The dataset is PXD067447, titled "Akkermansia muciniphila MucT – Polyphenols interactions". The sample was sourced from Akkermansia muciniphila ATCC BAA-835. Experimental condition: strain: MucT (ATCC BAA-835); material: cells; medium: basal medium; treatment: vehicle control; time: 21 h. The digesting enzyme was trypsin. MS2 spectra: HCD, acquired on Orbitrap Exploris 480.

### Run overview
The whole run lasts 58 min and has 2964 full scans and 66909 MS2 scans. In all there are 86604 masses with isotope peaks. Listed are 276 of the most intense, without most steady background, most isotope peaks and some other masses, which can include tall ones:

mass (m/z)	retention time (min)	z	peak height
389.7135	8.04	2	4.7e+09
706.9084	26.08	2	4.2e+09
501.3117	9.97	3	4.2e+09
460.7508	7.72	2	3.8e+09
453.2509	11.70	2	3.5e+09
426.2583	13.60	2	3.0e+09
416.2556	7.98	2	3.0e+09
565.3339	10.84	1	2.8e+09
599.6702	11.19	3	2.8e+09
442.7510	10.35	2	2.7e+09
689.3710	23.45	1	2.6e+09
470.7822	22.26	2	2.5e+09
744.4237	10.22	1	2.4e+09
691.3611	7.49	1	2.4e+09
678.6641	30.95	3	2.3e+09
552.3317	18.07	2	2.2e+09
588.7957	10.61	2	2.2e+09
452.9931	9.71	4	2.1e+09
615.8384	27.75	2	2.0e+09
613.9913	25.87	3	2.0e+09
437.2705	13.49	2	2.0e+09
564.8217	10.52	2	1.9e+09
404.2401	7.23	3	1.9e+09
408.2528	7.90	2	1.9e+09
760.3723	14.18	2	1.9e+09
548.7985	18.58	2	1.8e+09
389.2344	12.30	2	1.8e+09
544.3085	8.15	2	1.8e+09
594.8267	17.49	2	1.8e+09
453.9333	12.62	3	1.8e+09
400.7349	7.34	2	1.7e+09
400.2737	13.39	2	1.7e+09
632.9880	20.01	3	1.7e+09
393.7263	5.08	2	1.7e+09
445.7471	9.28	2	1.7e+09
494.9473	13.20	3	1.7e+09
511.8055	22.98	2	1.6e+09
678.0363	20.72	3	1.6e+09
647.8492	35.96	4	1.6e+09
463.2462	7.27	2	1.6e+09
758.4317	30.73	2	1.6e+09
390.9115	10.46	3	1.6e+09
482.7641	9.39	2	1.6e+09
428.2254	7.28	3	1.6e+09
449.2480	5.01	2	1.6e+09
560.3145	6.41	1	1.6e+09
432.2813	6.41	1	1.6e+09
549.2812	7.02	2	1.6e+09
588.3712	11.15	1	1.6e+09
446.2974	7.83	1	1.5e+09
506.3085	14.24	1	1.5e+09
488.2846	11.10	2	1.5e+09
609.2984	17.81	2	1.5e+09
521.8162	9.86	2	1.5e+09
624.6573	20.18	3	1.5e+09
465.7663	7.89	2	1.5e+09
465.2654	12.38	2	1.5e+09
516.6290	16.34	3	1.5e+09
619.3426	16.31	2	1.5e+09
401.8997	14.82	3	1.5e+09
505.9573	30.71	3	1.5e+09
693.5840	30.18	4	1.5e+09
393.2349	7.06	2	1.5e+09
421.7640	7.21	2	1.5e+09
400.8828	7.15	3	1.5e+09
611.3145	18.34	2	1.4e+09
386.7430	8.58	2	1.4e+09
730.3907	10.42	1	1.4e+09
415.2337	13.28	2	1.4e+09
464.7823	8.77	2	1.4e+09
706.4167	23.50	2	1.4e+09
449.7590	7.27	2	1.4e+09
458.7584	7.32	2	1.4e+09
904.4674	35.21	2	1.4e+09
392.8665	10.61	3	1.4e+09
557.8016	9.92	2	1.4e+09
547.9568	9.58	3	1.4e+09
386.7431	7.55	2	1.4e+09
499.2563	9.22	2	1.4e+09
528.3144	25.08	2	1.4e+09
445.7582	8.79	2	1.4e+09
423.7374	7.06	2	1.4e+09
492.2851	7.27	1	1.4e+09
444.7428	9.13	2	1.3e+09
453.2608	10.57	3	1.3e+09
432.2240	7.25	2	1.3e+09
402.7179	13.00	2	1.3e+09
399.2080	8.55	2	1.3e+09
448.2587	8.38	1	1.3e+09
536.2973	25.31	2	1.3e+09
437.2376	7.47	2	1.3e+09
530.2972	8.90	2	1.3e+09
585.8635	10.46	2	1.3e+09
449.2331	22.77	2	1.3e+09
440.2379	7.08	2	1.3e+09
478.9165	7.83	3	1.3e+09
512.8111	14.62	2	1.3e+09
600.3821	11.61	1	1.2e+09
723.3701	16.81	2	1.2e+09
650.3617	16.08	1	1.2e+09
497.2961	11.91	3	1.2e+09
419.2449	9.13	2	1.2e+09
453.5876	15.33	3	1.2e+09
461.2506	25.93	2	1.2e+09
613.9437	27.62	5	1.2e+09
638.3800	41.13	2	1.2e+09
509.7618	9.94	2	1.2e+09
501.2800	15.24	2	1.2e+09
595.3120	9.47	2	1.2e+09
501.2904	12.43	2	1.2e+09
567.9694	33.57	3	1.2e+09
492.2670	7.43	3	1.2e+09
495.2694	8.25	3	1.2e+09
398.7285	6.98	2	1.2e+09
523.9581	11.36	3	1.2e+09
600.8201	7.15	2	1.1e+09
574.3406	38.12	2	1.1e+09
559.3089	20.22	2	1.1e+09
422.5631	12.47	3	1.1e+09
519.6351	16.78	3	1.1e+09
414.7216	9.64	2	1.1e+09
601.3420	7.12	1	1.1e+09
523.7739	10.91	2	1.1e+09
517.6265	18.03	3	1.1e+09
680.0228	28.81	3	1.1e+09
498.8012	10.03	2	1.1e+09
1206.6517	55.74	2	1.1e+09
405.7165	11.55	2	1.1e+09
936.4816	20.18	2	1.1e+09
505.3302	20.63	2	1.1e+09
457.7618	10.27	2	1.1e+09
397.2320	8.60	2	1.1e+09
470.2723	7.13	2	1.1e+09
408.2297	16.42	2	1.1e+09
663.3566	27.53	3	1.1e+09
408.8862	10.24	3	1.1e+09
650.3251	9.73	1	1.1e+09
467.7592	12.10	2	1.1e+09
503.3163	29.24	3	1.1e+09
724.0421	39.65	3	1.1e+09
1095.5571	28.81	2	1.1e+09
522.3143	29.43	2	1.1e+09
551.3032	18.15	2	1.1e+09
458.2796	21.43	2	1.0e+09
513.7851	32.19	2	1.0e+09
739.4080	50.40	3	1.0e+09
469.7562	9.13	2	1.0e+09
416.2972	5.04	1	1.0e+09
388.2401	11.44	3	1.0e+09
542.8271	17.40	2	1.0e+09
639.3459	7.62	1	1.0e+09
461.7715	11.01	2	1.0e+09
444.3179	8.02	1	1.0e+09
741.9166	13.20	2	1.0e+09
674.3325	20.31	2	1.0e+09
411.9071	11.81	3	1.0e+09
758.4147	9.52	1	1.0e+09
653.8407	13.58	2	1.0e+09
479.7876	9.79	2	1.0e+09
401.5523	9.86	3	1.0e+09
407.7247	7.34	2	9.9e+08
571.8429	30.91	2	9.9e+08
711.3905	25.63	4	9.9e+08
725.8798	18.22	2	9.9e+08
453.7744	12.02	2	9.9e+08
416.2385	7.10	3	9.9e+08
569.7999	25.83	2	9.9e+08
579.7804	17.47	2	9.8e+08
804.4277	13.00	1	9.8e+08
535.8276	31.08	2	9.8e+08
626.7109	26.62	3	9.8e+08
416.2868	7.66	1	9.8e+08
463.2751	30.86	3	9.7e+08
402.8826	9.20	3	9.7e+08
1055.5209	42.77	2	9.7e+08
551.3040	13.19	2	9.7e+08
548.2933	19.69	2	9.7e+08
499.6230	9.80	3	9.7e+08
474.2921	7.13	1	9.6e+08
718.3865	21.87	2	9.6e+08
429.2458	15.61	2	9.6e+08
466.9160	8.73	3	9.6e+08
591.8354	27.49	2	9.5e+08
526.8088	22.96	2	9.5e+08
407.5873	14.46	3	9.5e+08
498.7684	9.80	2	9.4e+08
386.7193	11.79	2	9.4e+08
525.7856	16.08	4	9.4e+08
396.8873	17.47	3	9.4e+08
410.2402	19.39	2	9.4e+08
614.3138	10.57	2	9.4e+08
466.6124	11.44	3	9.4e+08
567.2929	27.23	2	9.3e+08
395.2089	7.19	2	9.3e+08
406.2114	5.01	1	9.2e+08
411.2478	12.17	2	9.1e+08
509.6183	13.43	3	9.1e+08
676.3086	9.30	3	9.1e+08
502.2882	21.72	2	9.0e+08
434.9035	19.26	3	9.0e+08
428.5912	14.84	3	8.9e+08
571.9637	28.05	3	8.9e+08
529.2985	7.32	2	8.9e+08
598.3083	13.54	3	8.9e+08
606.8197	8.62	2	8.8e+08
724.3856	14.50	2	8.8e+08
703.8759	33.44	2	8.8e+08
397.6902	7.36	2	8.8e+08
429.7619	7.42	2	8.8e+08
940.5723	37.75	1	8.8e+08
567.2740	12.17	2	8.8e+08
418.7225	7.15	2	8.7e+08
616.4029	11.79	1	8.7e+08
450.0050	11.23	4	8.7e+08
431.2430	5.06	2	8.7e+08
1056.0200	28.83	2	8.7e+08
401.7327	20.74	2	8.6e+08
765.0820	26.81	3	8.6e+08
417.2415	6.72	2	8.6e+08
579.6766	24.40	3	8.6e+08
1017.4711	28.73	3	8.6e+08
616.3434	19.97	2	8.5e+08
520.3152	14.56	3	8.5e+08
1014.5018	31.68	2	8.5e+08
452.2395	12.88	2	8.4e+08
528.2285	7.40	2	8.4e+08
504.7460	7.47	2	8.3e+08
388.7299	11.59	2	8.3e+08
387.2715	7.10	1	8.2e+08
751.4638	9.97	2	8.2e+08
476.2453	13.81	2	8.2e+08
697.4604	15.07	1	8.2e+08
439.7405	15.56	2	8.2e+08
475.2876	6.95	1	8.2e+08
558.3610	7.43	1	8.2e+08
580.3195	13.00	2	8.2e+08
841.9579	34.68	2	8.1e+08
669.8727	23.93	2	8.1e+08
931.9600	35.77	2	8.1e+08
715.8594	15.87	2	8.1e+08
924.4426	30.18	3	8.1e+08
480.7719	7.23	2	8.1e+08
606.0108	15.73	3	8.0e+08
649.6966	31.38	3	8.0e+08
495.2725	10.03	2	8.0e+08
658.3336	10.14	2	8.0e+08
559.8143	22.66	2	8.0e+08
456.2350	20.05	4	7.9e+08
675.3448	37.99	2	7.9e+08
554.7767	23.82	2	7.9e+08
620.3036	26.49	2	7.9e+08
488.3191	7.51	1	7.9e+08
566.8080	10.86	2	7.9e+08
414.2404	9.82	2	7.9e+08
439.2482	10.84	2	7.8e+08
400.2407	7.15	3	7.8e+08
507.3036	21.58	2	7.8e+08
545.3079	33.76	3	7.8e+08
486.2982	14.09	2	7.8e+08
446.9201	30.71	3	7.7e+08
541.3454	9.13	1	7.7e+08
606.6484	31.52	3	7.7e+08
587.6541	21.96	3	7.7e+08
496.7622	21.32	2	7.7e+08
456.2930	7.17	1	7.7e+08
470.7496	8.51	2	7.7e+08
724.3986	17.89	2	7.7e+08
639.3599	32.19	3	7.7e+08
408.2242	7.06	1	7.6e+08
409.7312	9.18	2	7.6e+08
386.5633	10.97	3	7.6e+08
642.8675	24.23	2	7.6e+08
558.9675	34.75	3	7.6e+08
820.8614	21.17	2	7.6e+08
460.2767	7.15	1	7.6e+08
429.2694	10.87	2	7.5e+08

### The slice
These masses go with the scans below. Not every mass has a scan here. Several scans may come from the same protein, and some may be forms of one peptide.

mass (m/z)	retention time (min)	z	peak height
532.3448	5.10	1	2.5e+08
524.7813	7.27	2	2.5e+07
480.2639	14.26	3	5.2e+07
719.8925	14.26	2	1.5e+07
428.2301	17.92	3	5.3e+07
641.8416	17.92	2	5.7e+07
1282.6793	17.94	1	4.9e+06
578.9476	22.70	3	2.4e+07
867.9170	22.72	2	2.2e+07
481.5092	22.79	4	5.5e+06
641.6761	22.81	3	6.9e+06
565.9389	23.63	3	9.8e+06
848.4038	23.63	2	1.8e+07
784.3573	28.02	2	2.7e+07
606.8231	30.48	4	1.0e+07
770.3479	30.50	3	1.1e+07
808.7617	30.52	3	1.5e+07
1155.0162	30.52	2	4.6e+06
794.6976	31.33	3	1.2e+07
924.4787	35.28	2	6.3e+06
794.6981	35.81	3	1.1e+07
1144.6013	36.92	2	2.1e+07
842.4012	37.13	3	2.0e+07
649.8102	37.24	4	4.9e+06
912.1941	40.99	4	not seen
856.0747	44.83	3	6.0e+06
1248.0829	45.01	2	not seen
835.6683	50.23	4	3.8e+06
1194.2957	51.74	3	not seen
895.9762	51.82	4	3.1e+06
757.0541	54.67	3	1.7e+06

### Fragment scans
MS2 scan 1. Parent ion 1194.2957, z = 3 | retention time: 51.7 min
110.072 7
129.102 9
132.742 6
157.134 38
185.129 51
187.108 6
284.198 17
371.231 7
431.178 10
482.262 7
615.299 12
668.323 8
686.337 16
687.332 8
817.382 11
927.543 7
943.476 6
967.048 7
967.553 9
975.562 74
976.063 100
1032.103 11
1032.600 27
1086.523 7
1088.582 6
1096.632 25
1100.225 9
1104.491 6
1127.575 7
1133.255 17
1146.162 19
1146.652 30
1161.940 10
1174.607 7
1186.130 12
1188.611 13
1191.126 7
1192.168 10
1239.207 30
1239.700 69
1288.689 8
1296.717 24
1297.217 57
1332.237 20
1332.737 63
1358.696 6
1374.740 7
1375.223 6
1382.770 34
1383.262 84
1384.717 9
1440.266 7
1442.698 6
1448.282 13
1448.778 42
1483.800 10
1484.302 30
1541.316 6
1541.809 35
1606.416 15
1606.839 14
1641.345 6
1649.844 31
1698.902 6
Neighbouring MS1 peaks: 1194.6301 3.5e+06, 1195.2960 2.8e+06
Matched peaks: y1-H2O 129.102; a2 157.134; b2 185.129; b3 284.198; b4 371.231; int. VSED 431.178; b5-H2O 482.262; b6 615.299; b7-H2O 668.323; b7 686.337; b8 817.382; y17-NH3++ 967.048; y17-NH3++ iso1 967.553; y17++ 975.562; y17++ iso1 976.063; y18++ 1032.103; y19++ 1096.632; b11 1104.491; y20++ 1146.162; parent-NH3+++ 1188.611; y21++ 1239.207; y21++ iso1 1239.700; y22++ 1296.717; y22++ iso1 1297.217; y23++ 1332.237; y24++ 1382.770; y24++ iso1 1383.262; y25++ 1448.282; y25++ iso1 1448.778; y26++ 1483.800; y26++ iso1 1484.302; y27++ 1541.316; y30++ 1698.902
Top candidate: AIVSEDAMTADWVELPPALLRETSNRILNEVK
Confidence in the match: probable
Source protein: GMP synthase (glutamine-hydrolyzing) (Amuc_0738, B2UQ39)

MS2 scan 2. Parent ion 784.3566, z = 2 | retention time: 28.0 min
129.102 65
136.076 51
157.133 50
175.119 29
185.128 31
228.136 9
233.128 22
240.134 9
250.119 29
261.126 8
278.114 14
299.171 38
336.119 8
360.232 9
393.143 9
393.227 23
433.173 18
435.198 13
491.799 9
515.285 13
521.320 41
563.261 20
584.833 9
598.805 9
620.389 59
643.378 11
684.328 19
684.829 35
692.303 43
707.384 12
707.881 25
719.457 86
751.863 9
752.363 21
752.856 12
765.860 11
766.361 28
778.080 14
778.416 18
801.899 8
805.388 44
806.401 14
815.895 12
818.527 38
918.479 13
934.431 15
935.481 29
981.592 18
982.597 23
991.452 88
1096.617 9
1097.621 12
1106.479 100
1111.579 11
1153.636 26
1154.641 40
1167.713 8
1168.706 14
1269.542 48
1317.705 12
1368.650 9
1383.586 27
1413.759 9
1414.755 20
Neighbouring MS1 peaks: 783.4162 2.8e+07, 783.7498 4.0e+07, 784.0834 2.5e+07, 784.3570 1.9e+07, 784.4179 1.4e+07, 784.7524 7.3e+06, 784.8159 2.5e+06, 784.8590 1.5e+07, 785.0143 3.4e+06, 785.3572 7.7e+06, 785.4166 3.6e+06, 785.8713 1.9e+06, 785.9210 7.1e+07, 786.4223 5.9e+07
Matched peaks: immonium Y 136.076; a2 157.133; y1 175.119; b2 185.128; b3 299.171; int. YDG 336.119; int. NYD 393.143; y3 435.198; y4 563.261; y5 692.303; y6 805.388; y7 934.431; y8 991.452; y9 1106.479; y10 1269.542; y11 1383.586
Top candidate: ALNYDGEIEQMER
Confidence in the match: secure
Source protein: RbsD or FucU transport (Amuc_2101, B2UPN2)
Another precursor seems to contribute: KGSLEKYEPYGDYVVVKFAR (3+, m/z 783.42): y3 393.227; b5 515.285; y4 521.320; y5 620.389; b6 643.378; y6 719.457; y7 818.527; b8 935.481; y8 981.592; y9 1096.617; y10 1153.636; y12 1413.759

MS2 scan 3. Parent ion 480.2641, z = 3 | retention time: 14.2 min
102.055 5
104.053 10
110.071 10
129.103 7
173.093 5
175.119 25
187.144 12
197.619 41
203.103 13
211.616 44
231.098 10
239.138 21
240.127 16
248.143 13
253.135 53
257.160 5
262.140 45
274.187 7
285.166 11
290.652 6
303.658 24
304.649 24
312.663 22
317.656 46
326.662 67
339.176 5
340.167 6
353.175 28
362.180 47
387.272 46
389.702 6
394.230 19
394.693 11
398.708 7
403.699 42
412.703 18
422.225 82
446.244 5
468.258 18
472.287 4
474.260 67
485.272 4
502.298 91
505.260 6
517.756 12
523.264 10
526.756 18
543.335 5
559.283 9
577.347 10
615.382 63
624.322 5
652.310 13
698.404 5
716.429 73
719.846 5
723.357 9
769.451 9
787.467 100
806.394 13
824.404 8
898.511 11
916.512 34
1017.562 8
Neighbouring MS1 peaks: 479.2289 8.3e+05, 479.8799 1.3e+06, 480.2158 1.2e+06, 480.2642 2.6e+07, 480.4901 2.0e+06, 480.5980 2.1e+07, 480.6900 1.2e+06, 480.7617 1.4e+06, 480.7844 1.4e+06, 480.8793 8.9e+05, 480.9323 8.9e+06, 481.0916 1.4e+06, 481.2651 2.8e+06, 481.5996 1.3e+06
Matched peaks: immonium E 102.055; immonium H 110.071; int. AT 173.093; y1 175.119; b4-NH3++ 203.103; b4++ 211.616; int. TE 231.098; b5-H2O++ 253.135; y2-NH3 257.160; b5++ 262.140; y2 274.187; b3 285.166; b6-H2O++ 317.656; b6++ 326.662; b7-H2O++ 353.175; b7++ 362.180; y3 387.272; a4 394.230; b8-H2O++ 403.699; b8++ 412.703; b4 422.225; parent-H2O+++ 474.260; y4-NH3 485.272; y4 502.298; b5-H2O 505.260; b10-H2O++ 517.756; b10++ 526.756; y5 615.382; b12-NH3++ 624.322; b6 652.310; y6 716.429; b7 723.357; y7-H2O 769.451; y7 787.467; b8-H2O 806.394; b8 824.404; y8 916.512; y9 1017.562
Top candidate: RAGHTEATIDLVR
Confidence in the match: secure
Source protein: Riboflavin biosynthesis protein RibBA (ribBA, B2UNE8)

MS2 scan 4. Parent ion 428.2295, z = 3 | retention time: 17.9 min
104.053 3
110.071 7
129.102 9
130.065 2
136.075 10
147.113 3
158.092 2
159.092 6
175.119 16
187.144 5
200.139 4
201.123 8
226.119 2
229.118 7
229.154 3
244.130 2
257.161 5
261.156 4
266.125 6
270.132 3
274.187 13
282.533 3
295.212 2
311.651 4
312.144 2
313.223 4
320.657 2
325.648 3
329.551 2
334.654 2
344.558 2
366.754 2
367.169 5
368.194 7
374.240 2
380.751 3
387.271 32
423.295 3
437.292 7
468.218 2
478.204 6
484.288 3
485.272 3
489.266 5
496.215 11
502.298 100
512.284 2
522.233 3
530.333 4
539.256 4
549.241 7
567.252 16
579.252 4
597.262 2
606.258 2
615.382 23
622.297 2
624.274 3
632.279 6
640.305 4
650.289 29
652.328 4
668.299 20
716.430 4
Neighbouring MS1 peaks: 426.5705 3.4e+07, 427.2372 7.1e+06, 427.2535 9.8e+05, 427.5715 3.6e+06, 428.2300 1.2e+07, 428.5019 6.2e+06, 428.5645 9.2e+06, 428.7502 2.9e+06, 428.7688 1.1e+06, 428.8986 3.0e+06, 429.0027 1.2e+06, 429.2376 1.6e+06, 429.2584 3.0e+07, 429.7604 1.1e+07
Against scan 3, the neutral mass is about 156.10 Da lighter. Recurring here: that scan's y1, y2, y3, y4, y5 and y6. Shifted by that mass, divided by the ion's charge: that scan's b4 to 266.125 (b3 here), b6 to 496.215 (b5 here), b7 to 567.252 (b6 here), b8 to 668.299 (b7 here), b8++ to 334.654 (b7++ here).
Matched peaks: immonium H 110.071; y1-NH3 158.092; y1 175.119; int. ID-CO 201.123; int. ID 229.118; y2-NH3 257.161; b3 266.125; y2 274.187; b7-H2O++ 325.648; b7++ 334.654; b4 367.169; y3 387.271; a5 468.218; b5-H2O 478.204; y4-H2O 484.288; y4-NH3 485.272; b5 496.215; y4 502.298; a6 539.256; b6-H2O 549.241; b6 567.252; y5 615.382; a7 640.305; b7-H2O 650.289; b7 668.299; y6 716.430
Top candidate: AGHTEATIDLVR
Confidence in the match: secure
Source protein: Riboflavin biosynthesis protein RibBA (ribBA, B2UNE8)

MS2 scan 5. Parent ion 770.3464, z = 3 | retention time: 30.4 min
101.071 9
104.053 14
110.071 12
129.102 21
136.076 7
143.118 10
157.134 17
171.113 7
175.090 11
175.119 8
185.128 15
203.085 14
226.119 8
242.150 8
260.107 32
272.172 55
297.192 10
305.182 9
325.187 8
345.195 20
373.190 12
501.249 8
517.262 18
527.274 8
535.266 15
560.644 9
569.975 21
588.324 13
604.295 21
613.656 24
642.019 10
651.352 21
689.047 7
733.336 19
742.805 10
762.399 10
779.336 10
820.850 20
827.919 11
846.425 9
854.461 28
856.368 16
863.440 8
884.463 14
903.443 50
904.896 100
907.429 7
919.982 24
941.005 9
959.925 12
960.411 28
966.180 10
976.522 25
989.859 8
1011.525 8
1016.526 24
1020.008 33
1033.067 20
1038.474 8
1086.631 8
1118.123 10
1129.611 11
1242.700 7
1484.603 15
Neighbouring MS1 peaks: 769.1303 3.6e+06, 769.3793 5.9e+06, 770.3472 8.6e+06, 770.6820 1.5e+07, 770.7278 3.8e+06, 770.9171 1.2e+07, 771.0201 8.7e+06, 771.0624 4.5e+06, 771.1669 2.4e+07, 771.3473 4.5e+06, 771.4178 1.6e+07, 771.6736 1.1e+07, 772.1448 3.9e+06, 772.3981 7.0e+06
Matched peaks: immonium Q 101.071; immonium M 104.053; a2 175.090; y1 175.119; b2 203.085; int. PAG 226.119; int. AGL 242.150; b3 260.107; int. PAGV 325.187; a4 345.195; b4 373.190; b5 501.249; y5 535.266; y13++ 742.805; y7 779.336; y15++ 820.850; y16++ 856.368; y17++ 904.896; y8 907.429; y18-H2O++ 959.925; y18-NH3++ 960.411; y13 1484.603
Top candidate: MAGLQPAGVCCE[Dehydrated]IM[Oxidation]KEDGTMAR
Confidence in the match: probable
Source protein: Riboflavin biosynthesis protein RibBA (ribBA, B2UNE8)

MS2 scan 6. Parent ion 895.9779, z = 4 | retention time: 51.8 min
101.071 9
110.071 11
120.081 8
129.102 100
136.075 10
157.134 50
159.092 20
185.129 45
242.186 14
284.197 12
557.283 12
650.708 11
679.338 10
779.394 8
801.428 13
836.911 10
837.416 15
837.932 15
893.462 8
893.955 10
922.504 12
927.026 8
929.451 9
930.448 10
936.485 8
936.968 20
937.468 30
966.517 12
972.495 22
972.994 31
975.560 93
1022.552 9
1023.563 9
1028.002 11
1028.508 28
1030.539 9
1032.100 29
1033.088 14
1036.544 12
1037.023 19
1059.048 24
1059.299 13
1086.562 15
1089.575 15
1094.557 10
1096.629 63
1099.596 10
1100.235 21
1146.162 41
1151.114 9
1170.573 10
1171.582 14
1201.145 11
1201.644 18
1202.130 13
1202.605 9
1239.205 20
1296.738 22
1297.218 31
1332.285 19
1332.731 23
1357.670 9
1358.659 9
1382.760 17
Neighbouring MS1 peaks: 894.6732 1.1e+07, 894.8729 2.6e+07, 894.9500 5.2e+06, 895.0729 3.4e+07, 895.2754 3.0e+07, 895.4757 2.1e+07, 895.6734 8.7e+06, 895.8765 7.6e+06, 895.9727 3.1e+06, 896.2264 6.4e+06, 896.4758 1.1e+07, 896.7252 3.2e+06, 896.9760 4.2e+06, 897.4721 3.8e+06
Same neutral mass as scan 1, in a different charge state and at about the same time. Recurring here: scan 1's b2, b3, y17++, y18++, y19++, y20++, y21++ and y24++.
Matched peaks: y1-H2O 129.102; a2 157.134; immonium W 159.092; b2 185.129; b3 284.197; y17+++ 650.708; y16++ 927.026; y17++ 975.560; y18++ 1032.100; y19++ 1096.629; y20++ 1146.162; y21++ 1239.205; y24++ 1382.760
Top candidate: AIVSEDAMTADWVELPPALLRETSNRILNEVK
Confidence in the match: probable
Source protein: GMP synthase (glutamine-hydrolyzing) (Amuc_0738, B2UQ39)

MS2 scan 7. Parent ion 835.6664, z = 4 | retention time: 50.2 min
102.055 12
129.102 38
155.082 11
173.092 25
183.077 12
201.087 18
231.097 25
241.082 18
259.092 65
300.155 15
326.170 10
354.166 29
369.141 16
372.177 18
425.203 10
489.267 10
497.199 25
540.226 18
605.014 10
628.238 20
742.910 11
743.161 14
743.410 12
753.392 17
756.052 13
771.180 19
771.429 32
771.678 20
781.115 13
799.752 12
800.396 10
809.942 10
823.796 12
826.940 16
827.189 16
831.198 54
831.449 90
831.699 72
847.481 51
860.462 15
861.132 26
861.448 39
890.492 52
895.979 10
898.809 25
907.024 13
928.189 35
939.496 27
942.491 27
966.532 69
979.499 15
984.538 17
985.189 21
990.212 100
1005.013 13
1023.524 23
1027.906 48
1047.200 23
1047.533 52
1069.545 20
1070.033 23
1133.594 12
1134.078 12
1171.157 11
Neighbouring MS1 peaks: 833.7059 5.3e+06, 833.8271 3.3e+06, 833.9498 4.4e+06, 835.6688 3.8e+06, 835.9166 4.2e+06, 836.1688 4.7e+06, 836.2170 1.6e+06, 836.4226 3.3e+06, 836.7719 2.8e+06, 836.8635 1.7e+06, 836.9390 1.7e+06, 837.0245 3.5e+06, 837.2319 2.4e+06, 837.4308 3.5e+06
Matched peaks: a1 102.055; y1-H2O 129.102; a2 173.092; b2-H2O 183.077; b2 201.087; b4-H2O 369.141; y5 489.267; b5-H2O 497.199; b6-H2O 628.238; y15++ 753.392; y22+++ 756.052; y23+++ 799.752; y16++ 809.942; y17++ 860.462; y18++ 895.979; y26+++ 898.809; y19++ 939.496; y27+++ 942.491; y28+++ 985.189; y20++ 1005.013; y29+++ 1023.524; y30+++ 1047.200; y30+++ iso1 1047.533; y21++ 1069.545; y22++ 1133.594
Top candidate: EAADQMLALMKEMSATLSTVKDKATADAAAEK
Confidence in the match: probable
Source protein: Mucin-associated surface protein (MASP) (Amuc_0866, B2UQG4)

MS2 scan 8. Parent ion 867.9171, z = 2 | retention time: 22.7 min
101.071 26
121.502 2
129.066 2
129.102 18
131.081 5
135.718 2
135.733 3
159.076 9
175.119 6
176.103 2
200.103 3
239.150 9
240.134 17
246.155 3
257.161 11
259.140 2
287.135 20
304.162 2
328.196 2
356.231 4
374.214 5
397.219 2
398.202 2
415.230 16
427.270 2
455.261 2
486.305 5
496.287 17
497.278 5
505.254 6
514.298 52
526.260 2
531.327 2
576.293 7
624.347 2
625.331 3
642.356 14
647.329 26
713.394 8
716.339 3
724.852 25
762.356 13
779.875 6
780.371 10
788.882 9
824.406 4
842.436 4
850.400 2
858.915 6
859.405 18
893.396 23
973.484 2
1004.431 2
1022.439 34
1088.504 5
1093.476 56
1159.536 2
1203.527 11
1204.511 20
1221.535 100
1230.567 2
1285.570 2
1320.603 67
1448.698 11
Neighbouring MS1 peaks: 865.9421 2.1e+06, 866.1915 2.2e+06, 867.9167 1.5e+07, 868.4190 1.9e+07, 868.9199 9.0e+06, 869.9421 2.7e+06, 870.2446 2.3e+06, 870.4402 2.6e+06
Matched peaks: immonium Q 101.071; a2 131.081; b2 159.076; y1 175.119; int. AQ 200.103; y2 246.155; int. QK 257.161; a3 259.140; b3 287.135; int. AQK 328.196; int. QKV 356.231; y3 374.214; b4-H2O 397.219; b4-NH3 398.202; b4 415.230; a5 486.305; b5-H2O 496.287; y4 505.254; b5 514.298; y5 576.293; b6-H2O 624.347; b6-NH3 625.331; b6 642.356; y6 647.329; b7 713.394; y13-NH3++ 716.339; y13++ 724.852; y7 762.356; y14-H2O++ 779.875; y14-NH3++ 780.371; y14++ 788.882; y15++ 824.406; b8 842.436; parent-H2O++ 858.915; parent-NH3++ 859.405; y8 893.396; b9 973.484; y9-H2O 1004.431; y9 1022.439; b10 1088.504; y10 1093.476; b11 1159.536; y11-H2O 1203.527; y11-NH3 1204.511; y11 1221.535; b12 1230.567; y12 1320.603; y13 1448.698
Top candidate: SAQKVQAEMDAAMQAR
Confidence in the match: secure
Source protein: Mucin-associated surface protein (MASP) (Amuc_0866, B2UQG4)

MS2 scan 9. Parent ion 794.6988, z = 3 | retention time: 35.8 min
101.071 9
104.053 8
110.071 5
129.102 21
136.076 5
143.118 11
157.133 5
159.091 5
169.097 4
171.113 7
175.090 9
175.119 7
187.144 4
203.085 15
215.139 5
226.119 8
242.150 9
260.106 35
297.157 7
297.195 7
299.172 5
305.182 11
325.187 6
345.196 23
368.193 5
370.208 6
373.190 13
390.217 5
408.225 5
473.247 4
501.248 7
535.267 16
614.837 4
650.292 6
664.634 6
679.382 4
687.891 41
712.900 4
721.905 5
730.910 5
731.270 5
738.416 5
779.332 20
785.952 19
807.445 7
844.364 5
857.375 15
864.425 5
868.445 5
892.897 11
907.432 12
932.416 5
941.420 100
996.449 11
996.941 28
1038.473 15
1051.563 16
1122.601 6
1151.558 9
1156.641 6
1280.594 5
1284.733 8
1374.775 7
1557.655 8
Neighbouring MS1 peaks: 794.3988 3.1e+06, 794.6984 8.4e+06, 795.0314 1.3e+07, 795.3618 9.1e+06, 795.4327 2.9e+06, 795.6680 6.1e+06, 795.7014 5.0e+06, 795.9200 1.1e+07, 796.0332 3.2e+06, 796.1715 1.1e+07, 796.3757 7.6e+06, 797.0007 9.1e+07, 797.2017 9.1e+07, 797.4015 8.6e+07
Compared with scan 5, this peptide measures about 73.06 Da heavier. Recurring here: that scan's b2, b3, b4, b5, y1, y5, y7 and y8. Shifted by that mass, divided by the ion's charge: scan 5's y13 to 1557.655, y15++ to 857.375, y16++ to 892.897, y17++ to 941.420.
Matched peaks: immonium Q 101.071; immonium M 104.053; int. GL-CO 143.118; int. PA 169.097; int. GL 171.113; a2 175.090; y1 175.119; b2 203.085; int. QP 226.119; int. LQ 242.150; b3 260.106; int. QPA 297.157; int. GLQ 299.172; int. PAGV 325.187; a4 345.196; int. AGLQ 370.208; b4 373.190; b5 501.248; y5 535.267; y6 650.292; y7 779.332; y15++ 857.375; y16++ 892.897; y8 907.432; y17-H2O++ 932.416; y17++ 941.420; y18-H2O++ 996.449; y18-NH3++ 996.941; y9 1038.473; y10 1151.558; y11 1280.594; y13 1557.655
Top candidate: MAGLQPAGVCC[Propionamide]EIMKEDGTMAR
Confidence in the match: favoured
Source protein: Riboflavin biosynthesis protein RibBA (ribBA, B2UNE8), if the peptide is right

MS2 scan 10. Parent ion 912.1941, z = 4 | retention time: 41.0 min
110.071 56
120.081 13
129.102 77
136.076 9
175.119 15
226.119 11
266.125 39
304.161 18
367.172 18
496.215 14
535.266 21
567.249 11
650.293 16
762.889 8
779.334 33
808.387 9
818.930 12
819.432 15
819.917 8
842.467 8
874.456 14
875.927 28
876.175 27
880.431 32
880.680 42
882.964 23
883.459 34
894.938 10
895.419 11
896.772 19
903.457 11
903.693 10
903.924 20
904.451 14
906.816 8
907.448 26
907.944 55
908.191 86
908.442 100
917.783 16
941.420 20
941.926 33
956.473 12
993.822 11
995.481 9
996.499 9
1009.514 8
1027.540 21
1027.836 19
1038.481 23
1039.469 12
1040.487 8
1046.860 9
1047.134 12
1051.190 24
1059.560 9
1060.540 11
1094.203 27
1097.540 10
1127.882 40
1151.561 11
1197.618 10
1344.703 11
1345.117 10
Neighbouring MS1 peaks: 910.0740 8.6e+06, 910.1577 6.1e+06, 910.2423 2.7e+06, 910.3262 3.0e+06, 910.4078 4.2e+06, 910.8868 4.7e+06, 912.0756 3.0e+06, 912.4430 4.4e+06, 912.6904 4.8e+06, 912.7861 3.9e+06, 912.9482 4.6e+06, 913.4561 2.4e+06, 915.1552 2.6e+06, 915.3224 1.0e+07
Matched peaks: immonium H 110.071; y1 175.119; int. PAG 226.119; b3 266.125; b4 367.172; b5 496.215; y5 535.266; b6 567.249; y6 650.293; y7 779.334; b16++ 818.930; b16++ iso1 819.432; b17-NH3++ 874.456; b17++ 882.964; b17++ iso1 883.459; parent-NH3++++ 907.944; parent-NH3++++ iso1 908.191; parent-NH3++++ iso2 908.442; y17++ 941.420; y17++ iso1 941.926; b27+++ 956.473; y9 1038.481; y10 1151.561
Top candidate: AGHTEATIDLVRMAGLQPAGVC[Propionamide]CEIMKEDGTMAR
Confidence in the match: outside chance
Source protein: Riboflavin biosynthesis protein RibBA (ribBA, B2UNE8), if the peptide is right

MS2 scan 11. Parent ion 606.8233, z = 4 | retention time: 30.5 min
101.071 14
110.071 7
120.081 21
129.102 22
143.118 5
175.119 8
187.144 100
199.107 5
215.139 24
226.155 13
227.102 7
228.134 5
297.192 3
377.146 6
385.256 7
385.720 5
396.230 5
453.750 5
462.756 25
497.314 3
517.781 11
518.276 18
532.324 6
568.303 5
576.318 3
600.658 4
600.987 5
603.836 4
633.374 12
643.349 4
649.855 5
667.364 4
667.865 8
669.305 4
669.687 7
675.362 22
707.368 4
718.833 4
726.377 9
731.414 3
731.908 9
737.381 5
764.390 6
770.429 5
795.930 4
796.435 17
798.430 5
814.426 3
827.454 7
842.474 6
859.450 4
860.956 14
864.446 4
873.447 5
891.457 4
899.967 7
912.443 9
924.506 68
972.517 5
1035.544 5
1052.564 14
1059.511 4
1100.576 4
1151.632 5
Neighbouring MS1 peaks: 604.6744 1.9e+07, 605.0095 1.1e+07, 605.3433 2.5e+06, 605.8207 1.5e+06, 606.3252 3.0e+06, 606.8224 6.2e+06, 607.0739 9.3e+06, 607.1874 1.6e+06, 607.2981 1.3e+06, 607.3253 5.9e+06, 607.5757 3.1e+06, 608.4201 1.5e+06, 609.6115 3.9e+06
Matched peaks: immonium Q 101.071; immonium H 110.071; immonium F 120.081; y1 175.119; a2 187.144; b2 215.139; int. PK 226.155; int. VQ 228.134; int. PKA 297.192; int. NDF 377.146; y3 385.256; y6++ 385.720; y8-H2O++ 453.750; y8++ 462.756; y9-H2O++ 517.781; y9-NH3++ 518.276; y4 532.324; y10++ 576.318; y5 633.374; y11++ 649.855; y18+++ 675.362; y12++ 707.368; y20+++ 737.381; y13++ 764.390; y6 770.429; b8 798.430; y7 827.454; y15++ 864.446; y16-NH3++ 891.457; y16++ 899.967; y8 924.506; y9-NH3 1035.544; y9 1052.564; y10 1151.632
Top candidate: TLADPKATVNDFVQPGHTFPLR
Confidence in the match: secure
Source protein: Riboflavin biosynthesis protein RibBA (ribBA, B2UNE8)

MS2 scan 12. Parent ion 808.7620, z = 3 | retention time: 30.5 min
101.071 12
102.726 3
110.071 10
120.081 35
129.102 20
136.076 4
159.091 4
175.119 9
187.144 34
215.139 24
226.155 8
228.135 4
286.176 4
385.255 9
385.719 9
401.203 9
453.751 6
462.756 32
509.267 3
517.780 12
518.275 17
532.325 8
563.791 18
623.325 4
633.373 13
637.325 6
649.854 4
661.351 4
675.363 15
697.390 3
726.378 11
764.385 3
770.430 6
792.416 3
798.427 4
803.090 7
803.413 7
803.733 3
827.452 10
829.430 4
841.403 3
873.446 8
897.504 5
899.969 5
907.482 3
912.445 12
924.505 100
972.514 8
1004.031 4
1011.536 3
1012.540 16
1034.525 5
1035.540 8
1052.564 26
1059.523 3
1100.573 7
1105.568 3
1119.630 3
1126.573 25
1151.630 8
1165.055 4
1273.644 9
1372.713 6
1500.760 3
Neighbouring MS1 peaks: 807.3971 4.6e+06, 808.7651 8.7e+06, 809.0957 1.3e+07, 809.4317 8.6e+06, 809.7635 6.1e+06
Same neutral mass as scan 11, at another charge and at about the same time. Shared peaks include that scan's y7, y8, y8++, y9, y10, y11++, y13++ and y16++.
Matched peaks: immonium Q 101.071; immonium H 110.071; immonium F 120.081; y1 175.119; a2 187.144; b2 215.139; int. PK 226.155; int. VQ 228.135; b3 286.176; y3 385.255; y6++ 385.719; b4 401.203; y8-H2O++ 453.751; y8++ 462.756; y9-H2O++ 517.780; y9-NH3++ 518.275; y4 532.325; b11++ 563.791; y5 633.373; b12++ 637.325; y11++ 649.854; b7 697.390; y13++ 764.385; y6 770.430; parent-NH3+++ 803.090; y7 827.452; b9 897.504; y16++ 899.969; y8-NH3 907.482; y8 924.505; y18-NH3++ 1004.031; y18++ 1012.540; y9-NH3 1035.540; y9 1052.564; y20++ 1105.568; b11 1126.573; y10 1151.630; b12 1273.644; b13 1372.713; b14 1500.760
Top candidate: TLADPKATVNDFVQPGHTFPLR
Confidence in the match: secure
Source protein: Riboflavin biosynthesis protein RibBA (ribBA, B2UNE8)

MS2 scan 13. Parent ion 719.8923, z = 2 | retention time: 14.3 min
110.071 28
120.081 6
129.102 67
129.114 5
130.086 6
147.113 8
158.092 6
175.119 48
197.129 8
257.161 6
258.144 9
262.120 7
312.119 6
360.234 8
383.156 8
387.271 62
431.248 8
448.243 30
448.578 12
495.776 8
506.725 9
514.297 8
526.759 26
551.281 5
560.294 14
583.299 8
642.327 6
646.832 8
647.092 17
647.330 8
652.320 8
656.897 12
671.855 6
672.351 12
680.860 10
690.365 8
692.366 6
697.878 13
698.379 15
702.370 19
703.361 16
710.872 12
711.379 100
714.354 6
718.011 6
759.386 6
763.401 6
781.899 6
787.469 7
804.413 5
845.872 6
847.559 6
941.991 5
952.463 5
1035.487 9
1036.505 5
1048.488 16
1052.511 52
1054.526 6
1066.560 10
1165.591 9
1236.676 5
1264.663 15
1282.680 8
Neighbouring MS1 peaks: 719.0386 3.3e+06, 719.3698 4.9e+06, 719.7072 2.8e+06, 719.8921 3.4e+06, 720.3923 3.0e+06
The same neutral mass as scan 3, at another charge and at about the same time. Recurring here: that scan's b6, b10++, y1, y3 and y7.
Matched peaks: immonium H 110.071; a1 129.114; y1-NH3 158.092; y1 175.119; y2-NH3 257.161; y3 387.271; b10++ 526.759; b11++ 583.299; b6 652.320; parent-NH3++ 711.379; y7 787.469; b10-NH3 1035.487; b10 1052.511; b11 1165.591; a12 1236.676; b12 1264.663; y12 1282.680
Top candidate: RAGHTEATIDLVR
Confidence in the match: probable
Source protein: Riboflavin biosynthesis protein RibBA (ribBA, B2UNE8)

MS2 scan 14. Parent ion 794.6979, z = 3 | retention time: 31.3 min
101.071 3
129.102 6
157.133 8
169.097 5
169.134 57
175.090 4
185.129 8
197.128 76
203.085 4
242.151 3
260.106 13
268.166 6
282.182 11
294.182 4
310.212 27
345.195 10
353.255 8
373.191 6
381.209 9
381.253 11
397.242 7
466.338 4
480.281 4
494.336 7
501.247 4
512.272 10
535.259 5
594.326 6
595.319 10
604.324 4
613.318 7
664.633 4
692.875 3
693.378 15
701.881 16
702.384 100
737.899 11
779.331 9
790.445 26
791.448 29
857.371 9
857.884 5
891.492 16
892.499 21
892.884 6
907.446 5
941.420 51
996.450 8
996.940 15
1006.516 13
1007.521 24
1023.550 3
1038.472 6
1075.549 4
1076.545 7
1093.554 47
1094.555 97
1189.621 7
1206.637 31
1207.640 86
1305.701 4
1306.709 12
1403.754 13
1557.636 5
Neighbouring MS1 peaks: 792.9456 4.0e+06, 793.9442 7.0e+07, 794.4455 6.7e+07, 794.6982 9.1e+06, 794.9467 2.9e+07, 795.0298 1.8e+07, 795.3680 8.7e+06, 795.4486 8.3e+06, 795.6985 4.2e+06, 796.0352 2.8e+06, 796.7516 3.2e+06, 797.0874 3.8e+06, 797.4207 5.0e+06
Matched peaks: immonium Q 101.071; a2 175.090; b2 203.085; b3 260.106; a4 345.195; b4 373.191; b5 501.247; y5 535.259; y7 779.331; y15++ 857.371; b16-H2O++ 857.884; y16++ 892.884; y8 907.446; y17++ 941.420; y18-H2O++ 996.450; y18-NH3++ 996.940; y9 1038.472; y13 1557.636
Top candidate: MAGLQPAGVC[Propionamide]CEIMKEDGTMAR
Confidence in the match: outside chance
Source protein: Riboflavin biosynthesis protein RibBA (ribBA, B2UNE8), if the peptide is right

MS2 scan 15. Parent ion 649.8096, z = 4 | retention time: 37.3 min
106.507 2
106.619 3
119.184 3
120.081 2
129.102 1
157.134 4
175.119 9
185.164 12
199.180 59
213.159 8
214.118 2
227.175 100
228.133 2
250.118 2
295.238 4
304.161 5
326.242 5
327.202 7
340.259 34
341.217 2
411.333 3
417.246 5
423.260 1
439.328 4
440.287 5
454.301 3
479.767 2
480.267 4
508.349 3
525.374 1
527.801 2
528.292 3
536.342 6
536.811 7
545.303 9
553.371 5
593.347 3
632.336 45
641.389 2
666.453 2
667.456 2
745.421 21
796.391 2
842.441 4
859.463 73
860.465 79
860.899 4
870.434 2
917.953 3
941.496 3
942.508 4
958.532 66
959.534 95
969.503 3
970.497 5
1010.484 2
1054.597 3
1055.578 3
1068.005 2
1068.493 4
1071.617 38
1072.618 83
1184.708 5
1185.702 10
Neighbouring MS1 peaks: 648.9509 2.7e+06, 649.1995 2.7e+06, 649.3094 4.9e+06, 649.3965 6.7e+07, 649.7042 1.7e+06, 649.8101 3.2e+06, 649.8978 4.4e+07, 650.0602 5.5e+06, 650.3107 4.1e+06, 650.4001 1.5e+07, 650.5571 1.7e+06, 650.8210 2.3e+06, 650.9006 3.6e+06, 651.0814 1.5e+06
Matched peaks: immonium F 120.081; y1-H2O 129.102; a2 157.134; y12++ 796.391; y13++ 860.899; y16++ 1010.484; y17++ 1068.005
Top candidate: ALNYDGEIEQMERYAFYERAK
Confidence in the match: uncertain
Source protein: RbsD or FucU transport (Amuc_2101, B2UPN2), if the peptide is right
Another precursor seems to contribute: ILIVNLSQLER (2+, m/z 649.40): y1 175.119; b2 227.175; y2 304.161; b3 340.259; y3 417.246; b4 439.328; y4 545.303; b5 553.371; y5 632.336; b6 666.453; y6 745.421; y7 859.463; y8 958.532; y9 1071.617

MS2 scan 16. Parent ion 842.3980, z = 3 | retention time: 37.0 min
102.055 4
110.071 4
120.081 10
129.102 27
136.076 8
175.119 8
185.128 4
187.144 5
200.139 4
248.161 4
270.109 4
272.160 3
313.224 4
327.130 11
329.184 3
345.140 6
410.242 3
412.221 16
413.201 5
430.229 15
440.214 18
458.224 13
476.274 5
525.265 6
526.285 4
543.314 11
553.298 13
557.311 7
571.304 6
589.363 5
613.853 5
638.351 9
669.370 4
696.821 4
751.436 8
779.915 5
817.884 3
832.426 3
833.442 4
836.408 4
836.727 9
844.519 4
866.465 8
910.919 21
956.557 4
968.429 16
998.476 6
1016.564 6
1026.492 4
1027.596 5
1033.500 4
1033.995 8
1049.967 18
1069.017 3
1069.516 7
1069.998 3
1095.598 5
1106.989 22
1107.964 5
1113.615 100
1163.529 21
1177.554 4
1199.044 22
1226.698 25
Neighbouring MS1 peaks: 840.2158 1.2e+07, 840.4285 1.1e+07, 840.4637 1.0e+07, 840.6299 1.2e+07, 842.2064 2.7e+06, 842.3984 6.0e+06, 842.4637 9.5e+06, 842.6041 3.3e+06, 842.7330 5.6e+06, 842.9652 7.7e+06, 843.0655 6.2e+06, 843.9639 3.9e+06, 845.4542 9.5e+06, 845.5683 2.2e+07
Matched peaks: immonium E 102.055; immonium F 120.081; immonium Y 136.076; y1 175.119; b2 200.139; b3 313.224; b4-NH3 410.242; b12++ 696.821; y12++ 817.884; parent-NH3+++ 836.727; y14++ 910.919; y15++ 968.429; y16++ 1049.967; y17++ 1106.989; y18++ 1163.529; y19++ 1199.044
Top candidate: KALNYDGEIEQMERYAFYER
Confidence in the match: probable
Source protein: RbsD or FucU transport (Amuc_2101, B2UPN2)

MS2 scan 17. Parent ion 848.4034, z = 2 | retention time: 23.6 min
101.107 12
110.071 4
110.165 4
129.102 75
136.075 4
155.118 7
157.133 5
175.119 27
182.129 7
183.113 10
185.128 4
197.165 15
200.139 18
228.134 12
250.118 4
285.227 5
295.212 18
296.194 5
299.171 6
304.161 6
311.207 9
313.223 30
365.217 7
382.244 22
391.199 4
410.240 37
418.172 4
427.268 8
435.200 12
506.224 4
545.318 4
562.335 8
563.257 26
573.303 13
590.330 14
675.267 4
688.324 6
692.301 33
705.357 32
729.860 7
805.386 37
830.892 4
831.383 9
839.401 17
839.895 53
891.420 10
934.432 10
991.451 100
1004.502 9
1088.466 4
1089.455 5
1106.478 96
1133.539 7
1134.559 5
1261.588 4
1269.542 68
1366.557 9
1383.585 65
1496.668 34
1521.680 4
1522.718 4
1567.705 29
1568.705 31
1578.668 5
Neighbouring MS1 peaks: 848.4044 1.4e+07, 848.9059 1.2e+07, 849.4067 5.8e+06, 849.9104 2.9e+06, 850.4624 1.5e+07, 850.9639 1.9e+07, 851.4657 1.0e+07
Compared with scan 2, this peptide measures about 128.09 Da heavier. Recurring here: that scan's y4, y5, y6, y7, y8, y9, y10 and y11. Moved by the same mass: that scan's b2 to 313.223 (b3 here), b3 to 427.268 (b4 here).
Matched peaks: a1 101.107; immonium Y 136.075; int. AL-CO 157.133; y1 175.119; b2-H2O 182.129; b2-NH3 183.113; int. AL 185.128; b2 200.139; int. LN 228.134; a3 285.227; b3-H2O 295.212; b3-NH3 296.194; int. ALN 299.171; y2 304.161; b3 313.223; int. LNY 391.199; b4-NH3 410.240; y3-NH3 418.172; b4 427.268; y3 435.200; int. LNYD 506.224; a5 562.335; y4 563.257; b5-NH3 573.303; b5 590.330; b6-NH3 688.324; y5 692.301; b6 705.357; y6 805.386; parent-H2O++ 839.401; parent-NH3++ 839.895; b8 891.420; y7 934.432; y8 991.451; b9 1004.502; y9-H2O 1088.466; y9-NH3 1089.455; y9 1106.478; b10 1133.539; y10 1269.542; y11-NH3 1366.557; y11 1383.585; y12 1496.668; b13 1521.680; y13 1567.705; y13 iso1 1568.705
Top candidate: KALNYDGEIEQMER
Confidence in the match: secure
Source protein: RbsD or FucU transport (Amuc_2101, B2UPN2)

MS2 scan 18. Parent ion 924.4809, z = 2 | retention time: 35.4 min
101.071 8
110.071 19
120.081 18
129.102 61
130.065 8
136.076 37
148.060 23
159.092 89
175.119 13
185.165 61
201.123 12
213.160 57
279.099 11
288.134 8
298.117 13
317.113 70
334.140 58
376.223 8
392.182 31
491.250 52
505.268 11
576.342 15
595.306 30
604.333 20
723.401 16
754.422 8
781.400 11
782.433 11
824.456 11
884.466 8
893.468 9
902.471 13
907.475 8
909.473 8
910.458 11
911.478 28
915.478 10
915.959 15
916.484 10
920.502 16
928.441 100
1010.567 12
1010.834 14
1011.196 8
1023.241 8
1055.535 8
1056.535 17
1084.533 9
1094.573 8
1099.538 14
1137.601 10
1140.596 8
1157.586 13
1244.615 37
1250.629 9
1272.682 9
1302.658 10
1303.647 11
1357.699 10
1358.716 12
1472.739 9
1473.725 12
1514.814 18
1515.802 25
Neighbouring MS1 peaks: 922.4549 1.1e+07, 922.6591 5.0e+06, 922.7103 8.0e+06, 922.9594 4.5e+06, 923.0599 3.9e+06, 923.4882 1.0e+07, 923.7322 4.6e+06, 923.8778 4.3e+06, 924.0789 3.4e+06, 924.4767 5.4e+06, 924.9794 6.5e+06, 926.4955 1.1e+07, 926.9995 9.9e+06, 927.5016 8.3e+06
Matched peaks: immonium Y 136.076; y1 148.060; immonium W 159.092; a2 185.165; int. IS 201.123; b2 213.160; int. YD 279.099; y2 334.140; b3 376.223; int. LYD 392.182; b4 491.250; int. LYDI 505.268; a5 576.342; int. PPASIE 595.306; b5 604.333; parent-H2O++ 915.478; parent-NH3++ 915.959; b8 920.502; y8 928.441; y9 1056.535; y10 1157.586; y11 1244.615; b12 1272.682; y12 1357.699; y13 1472.739; b14 1514.814
Top candidate: VLYDISTKPPASIEWE
Confidence in the match: secure
Source protein: GMP synthase (glutamine-hydrolyzing) (Amuc_0738, B2UQ39)

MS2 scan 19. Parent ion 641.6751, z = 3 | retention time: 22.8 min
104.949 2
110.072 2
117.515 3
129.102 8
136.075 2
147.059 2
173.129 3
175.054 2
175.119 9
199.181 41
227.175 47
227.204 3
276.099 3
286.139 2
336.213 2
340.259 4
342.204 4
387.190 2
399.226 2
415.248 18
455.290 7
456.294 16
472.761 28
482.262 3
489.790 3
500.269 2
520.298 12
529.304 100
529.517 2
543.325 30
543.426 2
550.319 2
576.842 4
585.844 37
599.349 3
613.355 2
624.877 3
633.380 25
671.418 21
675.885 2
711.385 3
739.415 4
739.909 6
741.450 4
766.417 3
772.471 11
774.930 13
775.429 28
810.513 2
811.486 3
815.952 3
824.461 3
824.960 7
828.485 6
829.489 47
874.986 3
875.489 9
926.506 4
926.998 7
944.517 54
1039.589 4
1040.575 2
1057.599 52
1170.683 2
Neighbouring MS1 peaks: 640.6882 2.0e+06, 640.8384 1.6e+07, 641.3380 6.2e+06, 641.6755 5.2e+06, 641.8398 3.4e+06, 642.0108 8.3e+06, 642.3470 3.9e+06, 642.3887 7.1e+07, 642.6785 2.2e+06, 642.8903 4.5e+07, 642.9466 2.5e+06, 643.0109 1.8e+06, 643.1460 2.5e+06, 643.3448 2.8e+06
Matched peaks: y1-H2O 129.102; immonium Y 136.075; a2 147.059; b2 175.054; b3 276.099; y11++ 739.415; y12-NH3++ 766.417; y12++ 774.930; y13-NH3++ 815.952; y13++ 824.461; y14++ 874.986; y15++ 926.506
Top candidate: ACTVAQLIEYRRDKEK
Confidence in the match: probable
Source protein: Riboflavin biosynthesis protein RibBA (ribBA, B2UNE8)
Another precursor seems to contribute: LLLDGTKSPIAR (2+, m/z 642.39): y1 175.119; b2 227.175; b3 340.259; b4 455.290; y4 456.294; y5 543.325; b6 613.355; y6 671.418; b7 741.450; y7 772.471; b8 828.485; y8 829.489; y9 944.517; y10 1057.599; y11 1170.683

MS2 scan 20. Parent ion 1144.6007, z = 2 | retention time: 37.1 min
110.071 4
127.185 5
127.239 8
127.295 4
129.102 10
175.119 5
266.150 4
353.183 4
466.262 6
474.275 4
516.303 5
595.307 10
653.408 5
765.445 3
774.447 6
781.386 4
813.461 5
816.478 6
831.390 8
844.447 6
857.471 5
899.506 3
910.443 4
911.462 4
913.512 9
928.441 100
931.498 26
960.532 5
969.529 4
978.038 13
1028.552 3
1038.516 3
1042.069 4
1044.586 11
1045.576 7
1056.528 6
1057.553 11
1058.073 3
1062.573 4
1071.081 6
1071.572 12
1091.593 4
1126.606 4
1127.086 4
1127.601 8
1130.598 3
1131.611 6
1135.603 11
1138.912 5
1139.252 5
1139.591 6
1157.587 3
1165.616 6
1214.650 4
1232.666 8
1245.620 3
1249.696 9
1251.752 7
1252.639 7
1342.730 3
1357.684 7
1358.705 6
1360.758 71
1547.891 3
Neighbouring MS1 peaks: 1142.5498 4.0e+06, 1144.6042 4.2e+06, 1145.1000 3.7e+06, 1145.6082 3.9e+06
Against scan 18, the neutral mass is about 440.24 Da heavier. Shared peaks include scan 18's y8, y9, y10 and y12. Moved by the same mass: that scan's b2 to 653.408 (b6 here), b3 to 816.478 (b7 here), b4 to 931.498 (b8 here), b5 to 1044.586 (b9 here), b8 to 1360.758 (b12 here).
Matched peaks: int. PPA 266.150; int. PPAS 353.183; int. PPASIE 595.307; b6 653.408; b15++ 813.461; b7 816.478; y7 831.390; y8-H2O 910.443; b17++ 913.512; y8 928.441; b8 931.498; b18-NH3++ 969.529; b18++ 978.038; y9-H2O 1038.516; b9 1044.586; y9 1056.528; b19-NH3++ 1062.573; b19++ 1071.081; b10 1131.611; parent-H2O++ 1135.603; y10-H2O 1139.591; y10 1157.587; b11-H2O 1214.650; b11 1232.666; b12-H2O 1342.730; y12 1357.684; b12 1360.758
Top candidate: GINRVLYDISTKPPASIEWE
Confidence in the match: secure
Source protein: GMP synthase (glutamine-hydrolyzing) (Amuc_0738, B2UQ39)

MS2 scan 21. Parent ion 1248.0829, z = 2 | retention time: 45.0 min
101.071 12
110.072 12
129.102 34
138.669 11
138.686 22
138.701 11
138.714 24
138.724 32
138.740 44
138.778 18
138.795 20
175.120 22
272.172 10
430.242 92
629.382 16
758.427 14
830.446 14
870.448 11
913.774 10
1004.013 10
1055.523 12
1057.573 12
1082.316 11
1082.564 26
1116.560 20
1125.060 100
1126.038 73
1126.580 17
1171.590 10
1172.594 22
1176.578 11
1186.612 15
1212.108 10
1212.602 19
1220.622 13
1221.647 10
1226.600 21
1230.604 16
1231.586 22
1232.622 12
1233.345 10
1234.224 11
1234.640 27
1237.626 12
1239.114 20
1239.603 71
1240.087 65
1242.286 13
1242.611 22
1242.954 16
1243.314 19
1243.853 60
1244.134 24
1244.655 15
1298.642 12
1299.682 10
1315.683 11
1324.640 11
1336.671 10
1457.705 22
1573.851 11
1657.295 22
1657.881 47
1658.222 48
Matched peaks: immonium Q 101.071; y1 175.120; y5 629.382; y6 758.427; y7-NH3 870.448; y17++ 1004.013; y9 1057.573; y19-NH3++ 1116.560; y19++ 1125.060; y10 1186.612; y11-NH3 1298.642; y11 1315.683
Top candidate: MDNQLQFCTVEEAVEEIRQGR
Confidence in the match: probable
Source protein: Riboflavin biosynthesis protein RibBA (ribBA, B2UNE8)

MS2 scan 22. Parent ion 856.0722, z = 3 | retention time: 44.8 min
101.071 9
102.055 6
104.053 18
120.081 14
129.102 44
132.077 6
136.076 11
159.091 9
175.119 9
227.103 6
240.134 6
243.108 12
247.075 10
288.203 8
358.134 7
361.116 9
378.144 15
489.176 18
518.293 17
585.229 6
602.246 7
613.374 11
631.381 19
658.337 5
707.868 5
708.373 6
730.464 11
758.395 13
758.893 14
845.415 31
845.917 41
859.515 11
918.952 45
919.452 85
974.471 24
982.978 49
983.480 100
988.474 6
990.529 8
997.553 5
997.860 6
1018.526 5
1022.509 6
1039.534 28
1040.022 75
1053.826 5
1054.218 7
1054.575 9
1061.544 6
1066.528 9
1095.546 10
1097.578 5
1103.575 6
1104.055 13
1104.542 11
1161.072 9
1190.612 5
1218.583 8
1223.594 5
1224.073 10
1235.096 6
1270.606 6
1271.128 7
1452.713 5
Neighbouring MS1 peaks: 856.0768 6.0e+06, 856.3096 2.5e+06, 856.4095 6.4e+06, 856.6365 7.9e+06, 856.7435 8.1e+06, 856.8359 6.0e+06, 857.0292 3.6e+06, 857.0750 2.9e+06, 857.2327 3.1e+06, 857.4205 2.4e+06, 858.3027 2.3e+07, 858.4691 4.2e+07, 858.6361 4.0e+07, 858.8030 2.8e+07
Matched peaks: immonium Q 101.071; immonium E 102.055; immonium M 104.053; immonium F 120.081; y1 175.119; b2 247.075; int. DNQ 358.134; b3 361.116; b4 489.176; b5-NH3 585.229; y11++ 658.337; y12++ 707.868; y12++ iso1 708.373; y13++ 758.395; y13++ iso1 758.893; y14++ 845.415; y14++ iso1 845.917; y15++ 918.952; y15++ iso1 919.452; y16-NH3++ 974.471; y16++ 982.978; y16++ iso1 983.480
Top candidate: MDNQLQFC[Propionamide]TVEEAVEEIRQGR
Confidence in the match: probable
Source protein: Riboflavin biosynthesis protein RibBA (ribBA, B2UNE8)

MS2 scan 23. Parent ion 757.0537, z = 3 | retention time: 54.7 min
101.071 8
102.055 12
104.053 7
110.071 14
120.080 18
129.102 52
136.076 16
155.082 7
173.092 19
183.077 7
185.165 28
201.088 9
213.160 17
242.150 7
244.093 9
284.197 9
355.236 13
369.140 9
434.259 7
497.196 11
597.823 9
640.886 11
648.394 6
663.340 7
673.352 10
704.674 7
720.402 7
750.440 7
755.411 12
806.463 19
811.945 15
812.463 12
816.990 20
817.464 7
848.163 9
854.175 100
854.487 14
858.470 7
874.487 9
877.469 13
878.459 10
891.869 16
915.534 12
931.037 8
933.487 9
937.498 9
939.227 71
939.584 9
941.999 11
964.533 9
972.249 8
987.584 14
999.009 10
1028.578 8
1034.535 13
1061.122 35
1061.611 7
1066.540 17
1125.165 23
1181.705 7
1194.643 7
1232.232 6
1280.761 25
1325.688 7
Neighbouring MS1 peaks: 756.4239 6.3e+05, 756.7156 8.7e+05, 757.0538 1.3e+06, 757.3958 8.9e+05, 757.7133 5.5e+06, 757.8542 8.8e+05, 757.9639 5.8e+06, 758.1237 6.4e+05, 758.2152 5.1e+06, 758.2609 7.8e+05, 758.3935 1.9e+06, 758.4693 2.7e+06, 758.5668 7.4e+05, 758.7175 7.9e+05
Matched peaks: immonium Q 101.071; a1 102.055; immonium M 104.053; y1-H2O 129.102; a2 173.092; b2-H2O 183.077; b2 201.088; b4-H2O 369.140; y4 434.259; b5-H2O 497.196; y11++ 597.823; y6 648.394; y12++ 663.340; y14++ 755.411; y8 806.463; y15++ 811.945; y16++ 877.469; y9 937.498; y18++ 999.009; y19++ 1034.535; y10 1066.540; y11 1194.643; y12 1325.688
Top candidate: EAADQMLALMKEMSATLSTVK picked at isotope +1
Confidence in the match: secure
Source protein: Mucin-associated surface protein (MASP) (Amuc_0866, B2UQG4)

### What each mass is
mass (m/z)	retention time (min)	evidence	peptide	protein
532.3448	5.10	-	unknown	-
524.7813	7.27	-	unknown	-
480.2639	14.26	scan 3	RAGHTEATIDLVR	ribBA
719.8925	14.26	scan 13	RAGHTEATIDLVR	ribBA
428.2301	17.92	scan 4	AGHTEATIDLVR	ribBA
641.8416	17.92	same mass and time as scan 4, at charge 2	AGHTEATIDLVR	ribBA
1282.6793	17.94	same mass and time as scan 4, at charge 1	AGHTEATIDLVR	ribBA
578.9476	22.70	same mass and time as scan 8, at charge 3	SAQKVQAEMDAAMQAR	Mucin-associated surface protein (MASP) (B2UQG4)
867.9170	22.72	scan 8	SAQKVQAEMDAAMQAR	Mucin-associated surface protein (MASP) (B2UQG4)
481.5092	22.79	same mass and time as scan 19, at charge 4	ACTVAQLIEYRRDKEK	ribBA
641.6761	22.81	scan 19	ACTVAQLIEYRRDKEK	ribBA
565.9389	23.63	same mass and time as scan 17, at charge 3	KALNYDGEIEQMER	RbsD or FucU transport (B2UPN2)
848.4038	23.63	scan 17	KALNYDGEIEQMER	RbsD or FucU transport (B2UPN2)
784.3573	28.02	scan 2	ALNYDGEIEQMER	RbsD or FucU transport (B2UPN2)
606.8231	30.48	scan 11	TLADPKATVNDFVQPGHTFPLR	ribBA
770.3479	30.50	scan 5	MAGLQPAGVCCE[Dehydrated]IM[Oxidation]KEDGTMAR	ribBA
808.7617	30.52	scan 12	TLADPKATVNDFVQPGHTFPLR	ribBA
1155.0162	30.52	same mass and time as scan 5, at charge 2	MAGLQPAGVCCE[Dehydrated]IM[Oxidation]KEDGTMAR	ribBA
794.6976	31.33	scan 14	MAGLQPAGVC[Propionamide]CEIMKEDGTMAR (only a guess)	ribBA, if the peptide is right
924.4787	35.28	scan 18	VLYDISTKPPASIEWE	GMP synthase (glutamine-hydrolyzing) (B2UQ39)
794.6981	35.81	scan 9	MAGLQPAGVCC[Propionamide]EIMKEDGTMAR (uncertain)	ribBA, if the peptide is right
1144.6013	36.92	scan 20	GINRVLYDISTKPPASIEWE	GMP synthase (glutamine-hydrolyzing) (B2UQ39)
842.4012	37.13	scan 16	KALNYDGEIEQMERYAFYER	RbsD or FucU transport (B2UPN2)
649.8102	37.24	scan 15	ALNYDGEIEQMERYAFYERAK (uncertain)	RbsD or FucU transport (B2UPN2), if the peptide is right
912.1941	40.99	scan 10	AGHTEATIDLVRMAGLQPAGVC[Propionamide]CEIMKEDGTMAR (only a guess)	ribBA, if the peptide is right
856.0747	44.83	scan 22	MDNQLQFC[Propionamide]TVEEAVEEIRQGR	ribBA
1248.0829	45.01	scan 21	MDNQLQFCTVEEAVEEIRQGR	ribBA
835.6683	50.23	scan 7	EAADQMLALMKEMSATLSTVKDKATADAAAEK	Mucin-associated surface protein (MASP) (B2UQG4)
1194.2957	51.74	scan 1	AIVSEDAMTADWVELPPALLRETSNRILNEVK	GMP synthase (glutamine-hydrolyzing) (B2UQ39)
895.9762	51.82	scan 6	AIVSEDAMTADWVELPPALLRETSNRILNEVK	GMP synthase (glutamine-hydrolyzing) (B2UQ39)
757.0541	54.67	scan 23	EAADQMLALMKEMSATLSTVK picked at isotope +1	Mucin-associated surface protein (MASP) (B2UQG4)

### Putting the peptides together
- Scans 1, 6, 18 and 20: 3 peptides of GMP synthase (glutamine-hydrolyzing) (Amuc_0738, B2UQ39). These scans cover residues 456-507 of its 507 residues.
- Scans 2, 16 and 17: 3 peptides of RbsD or FucU transport (Amuc_2101, B2UPN2). These scans cover residues 91-110 of its 139 residues. Scan 15 may belong here too.
- Scans 3, 4, 5, 11, 12, 13, 19, 21 and 22: 6 peptides of Riboflavin biosynthesis protein RibBA (ribBA, B2UNE8). These scans cover residues 1-21, 114-135, 144-178 and 193-208 of its 400 residues. Scans 9, 10 and 14 may belong here too.
- Scans 7, 8 and 23: 3 peptides of Mucin-associated surface protein (MASP) (Amuc_0866, B2UQG4). These scans cover residues 59-90 and 104-119 of its 191 residues.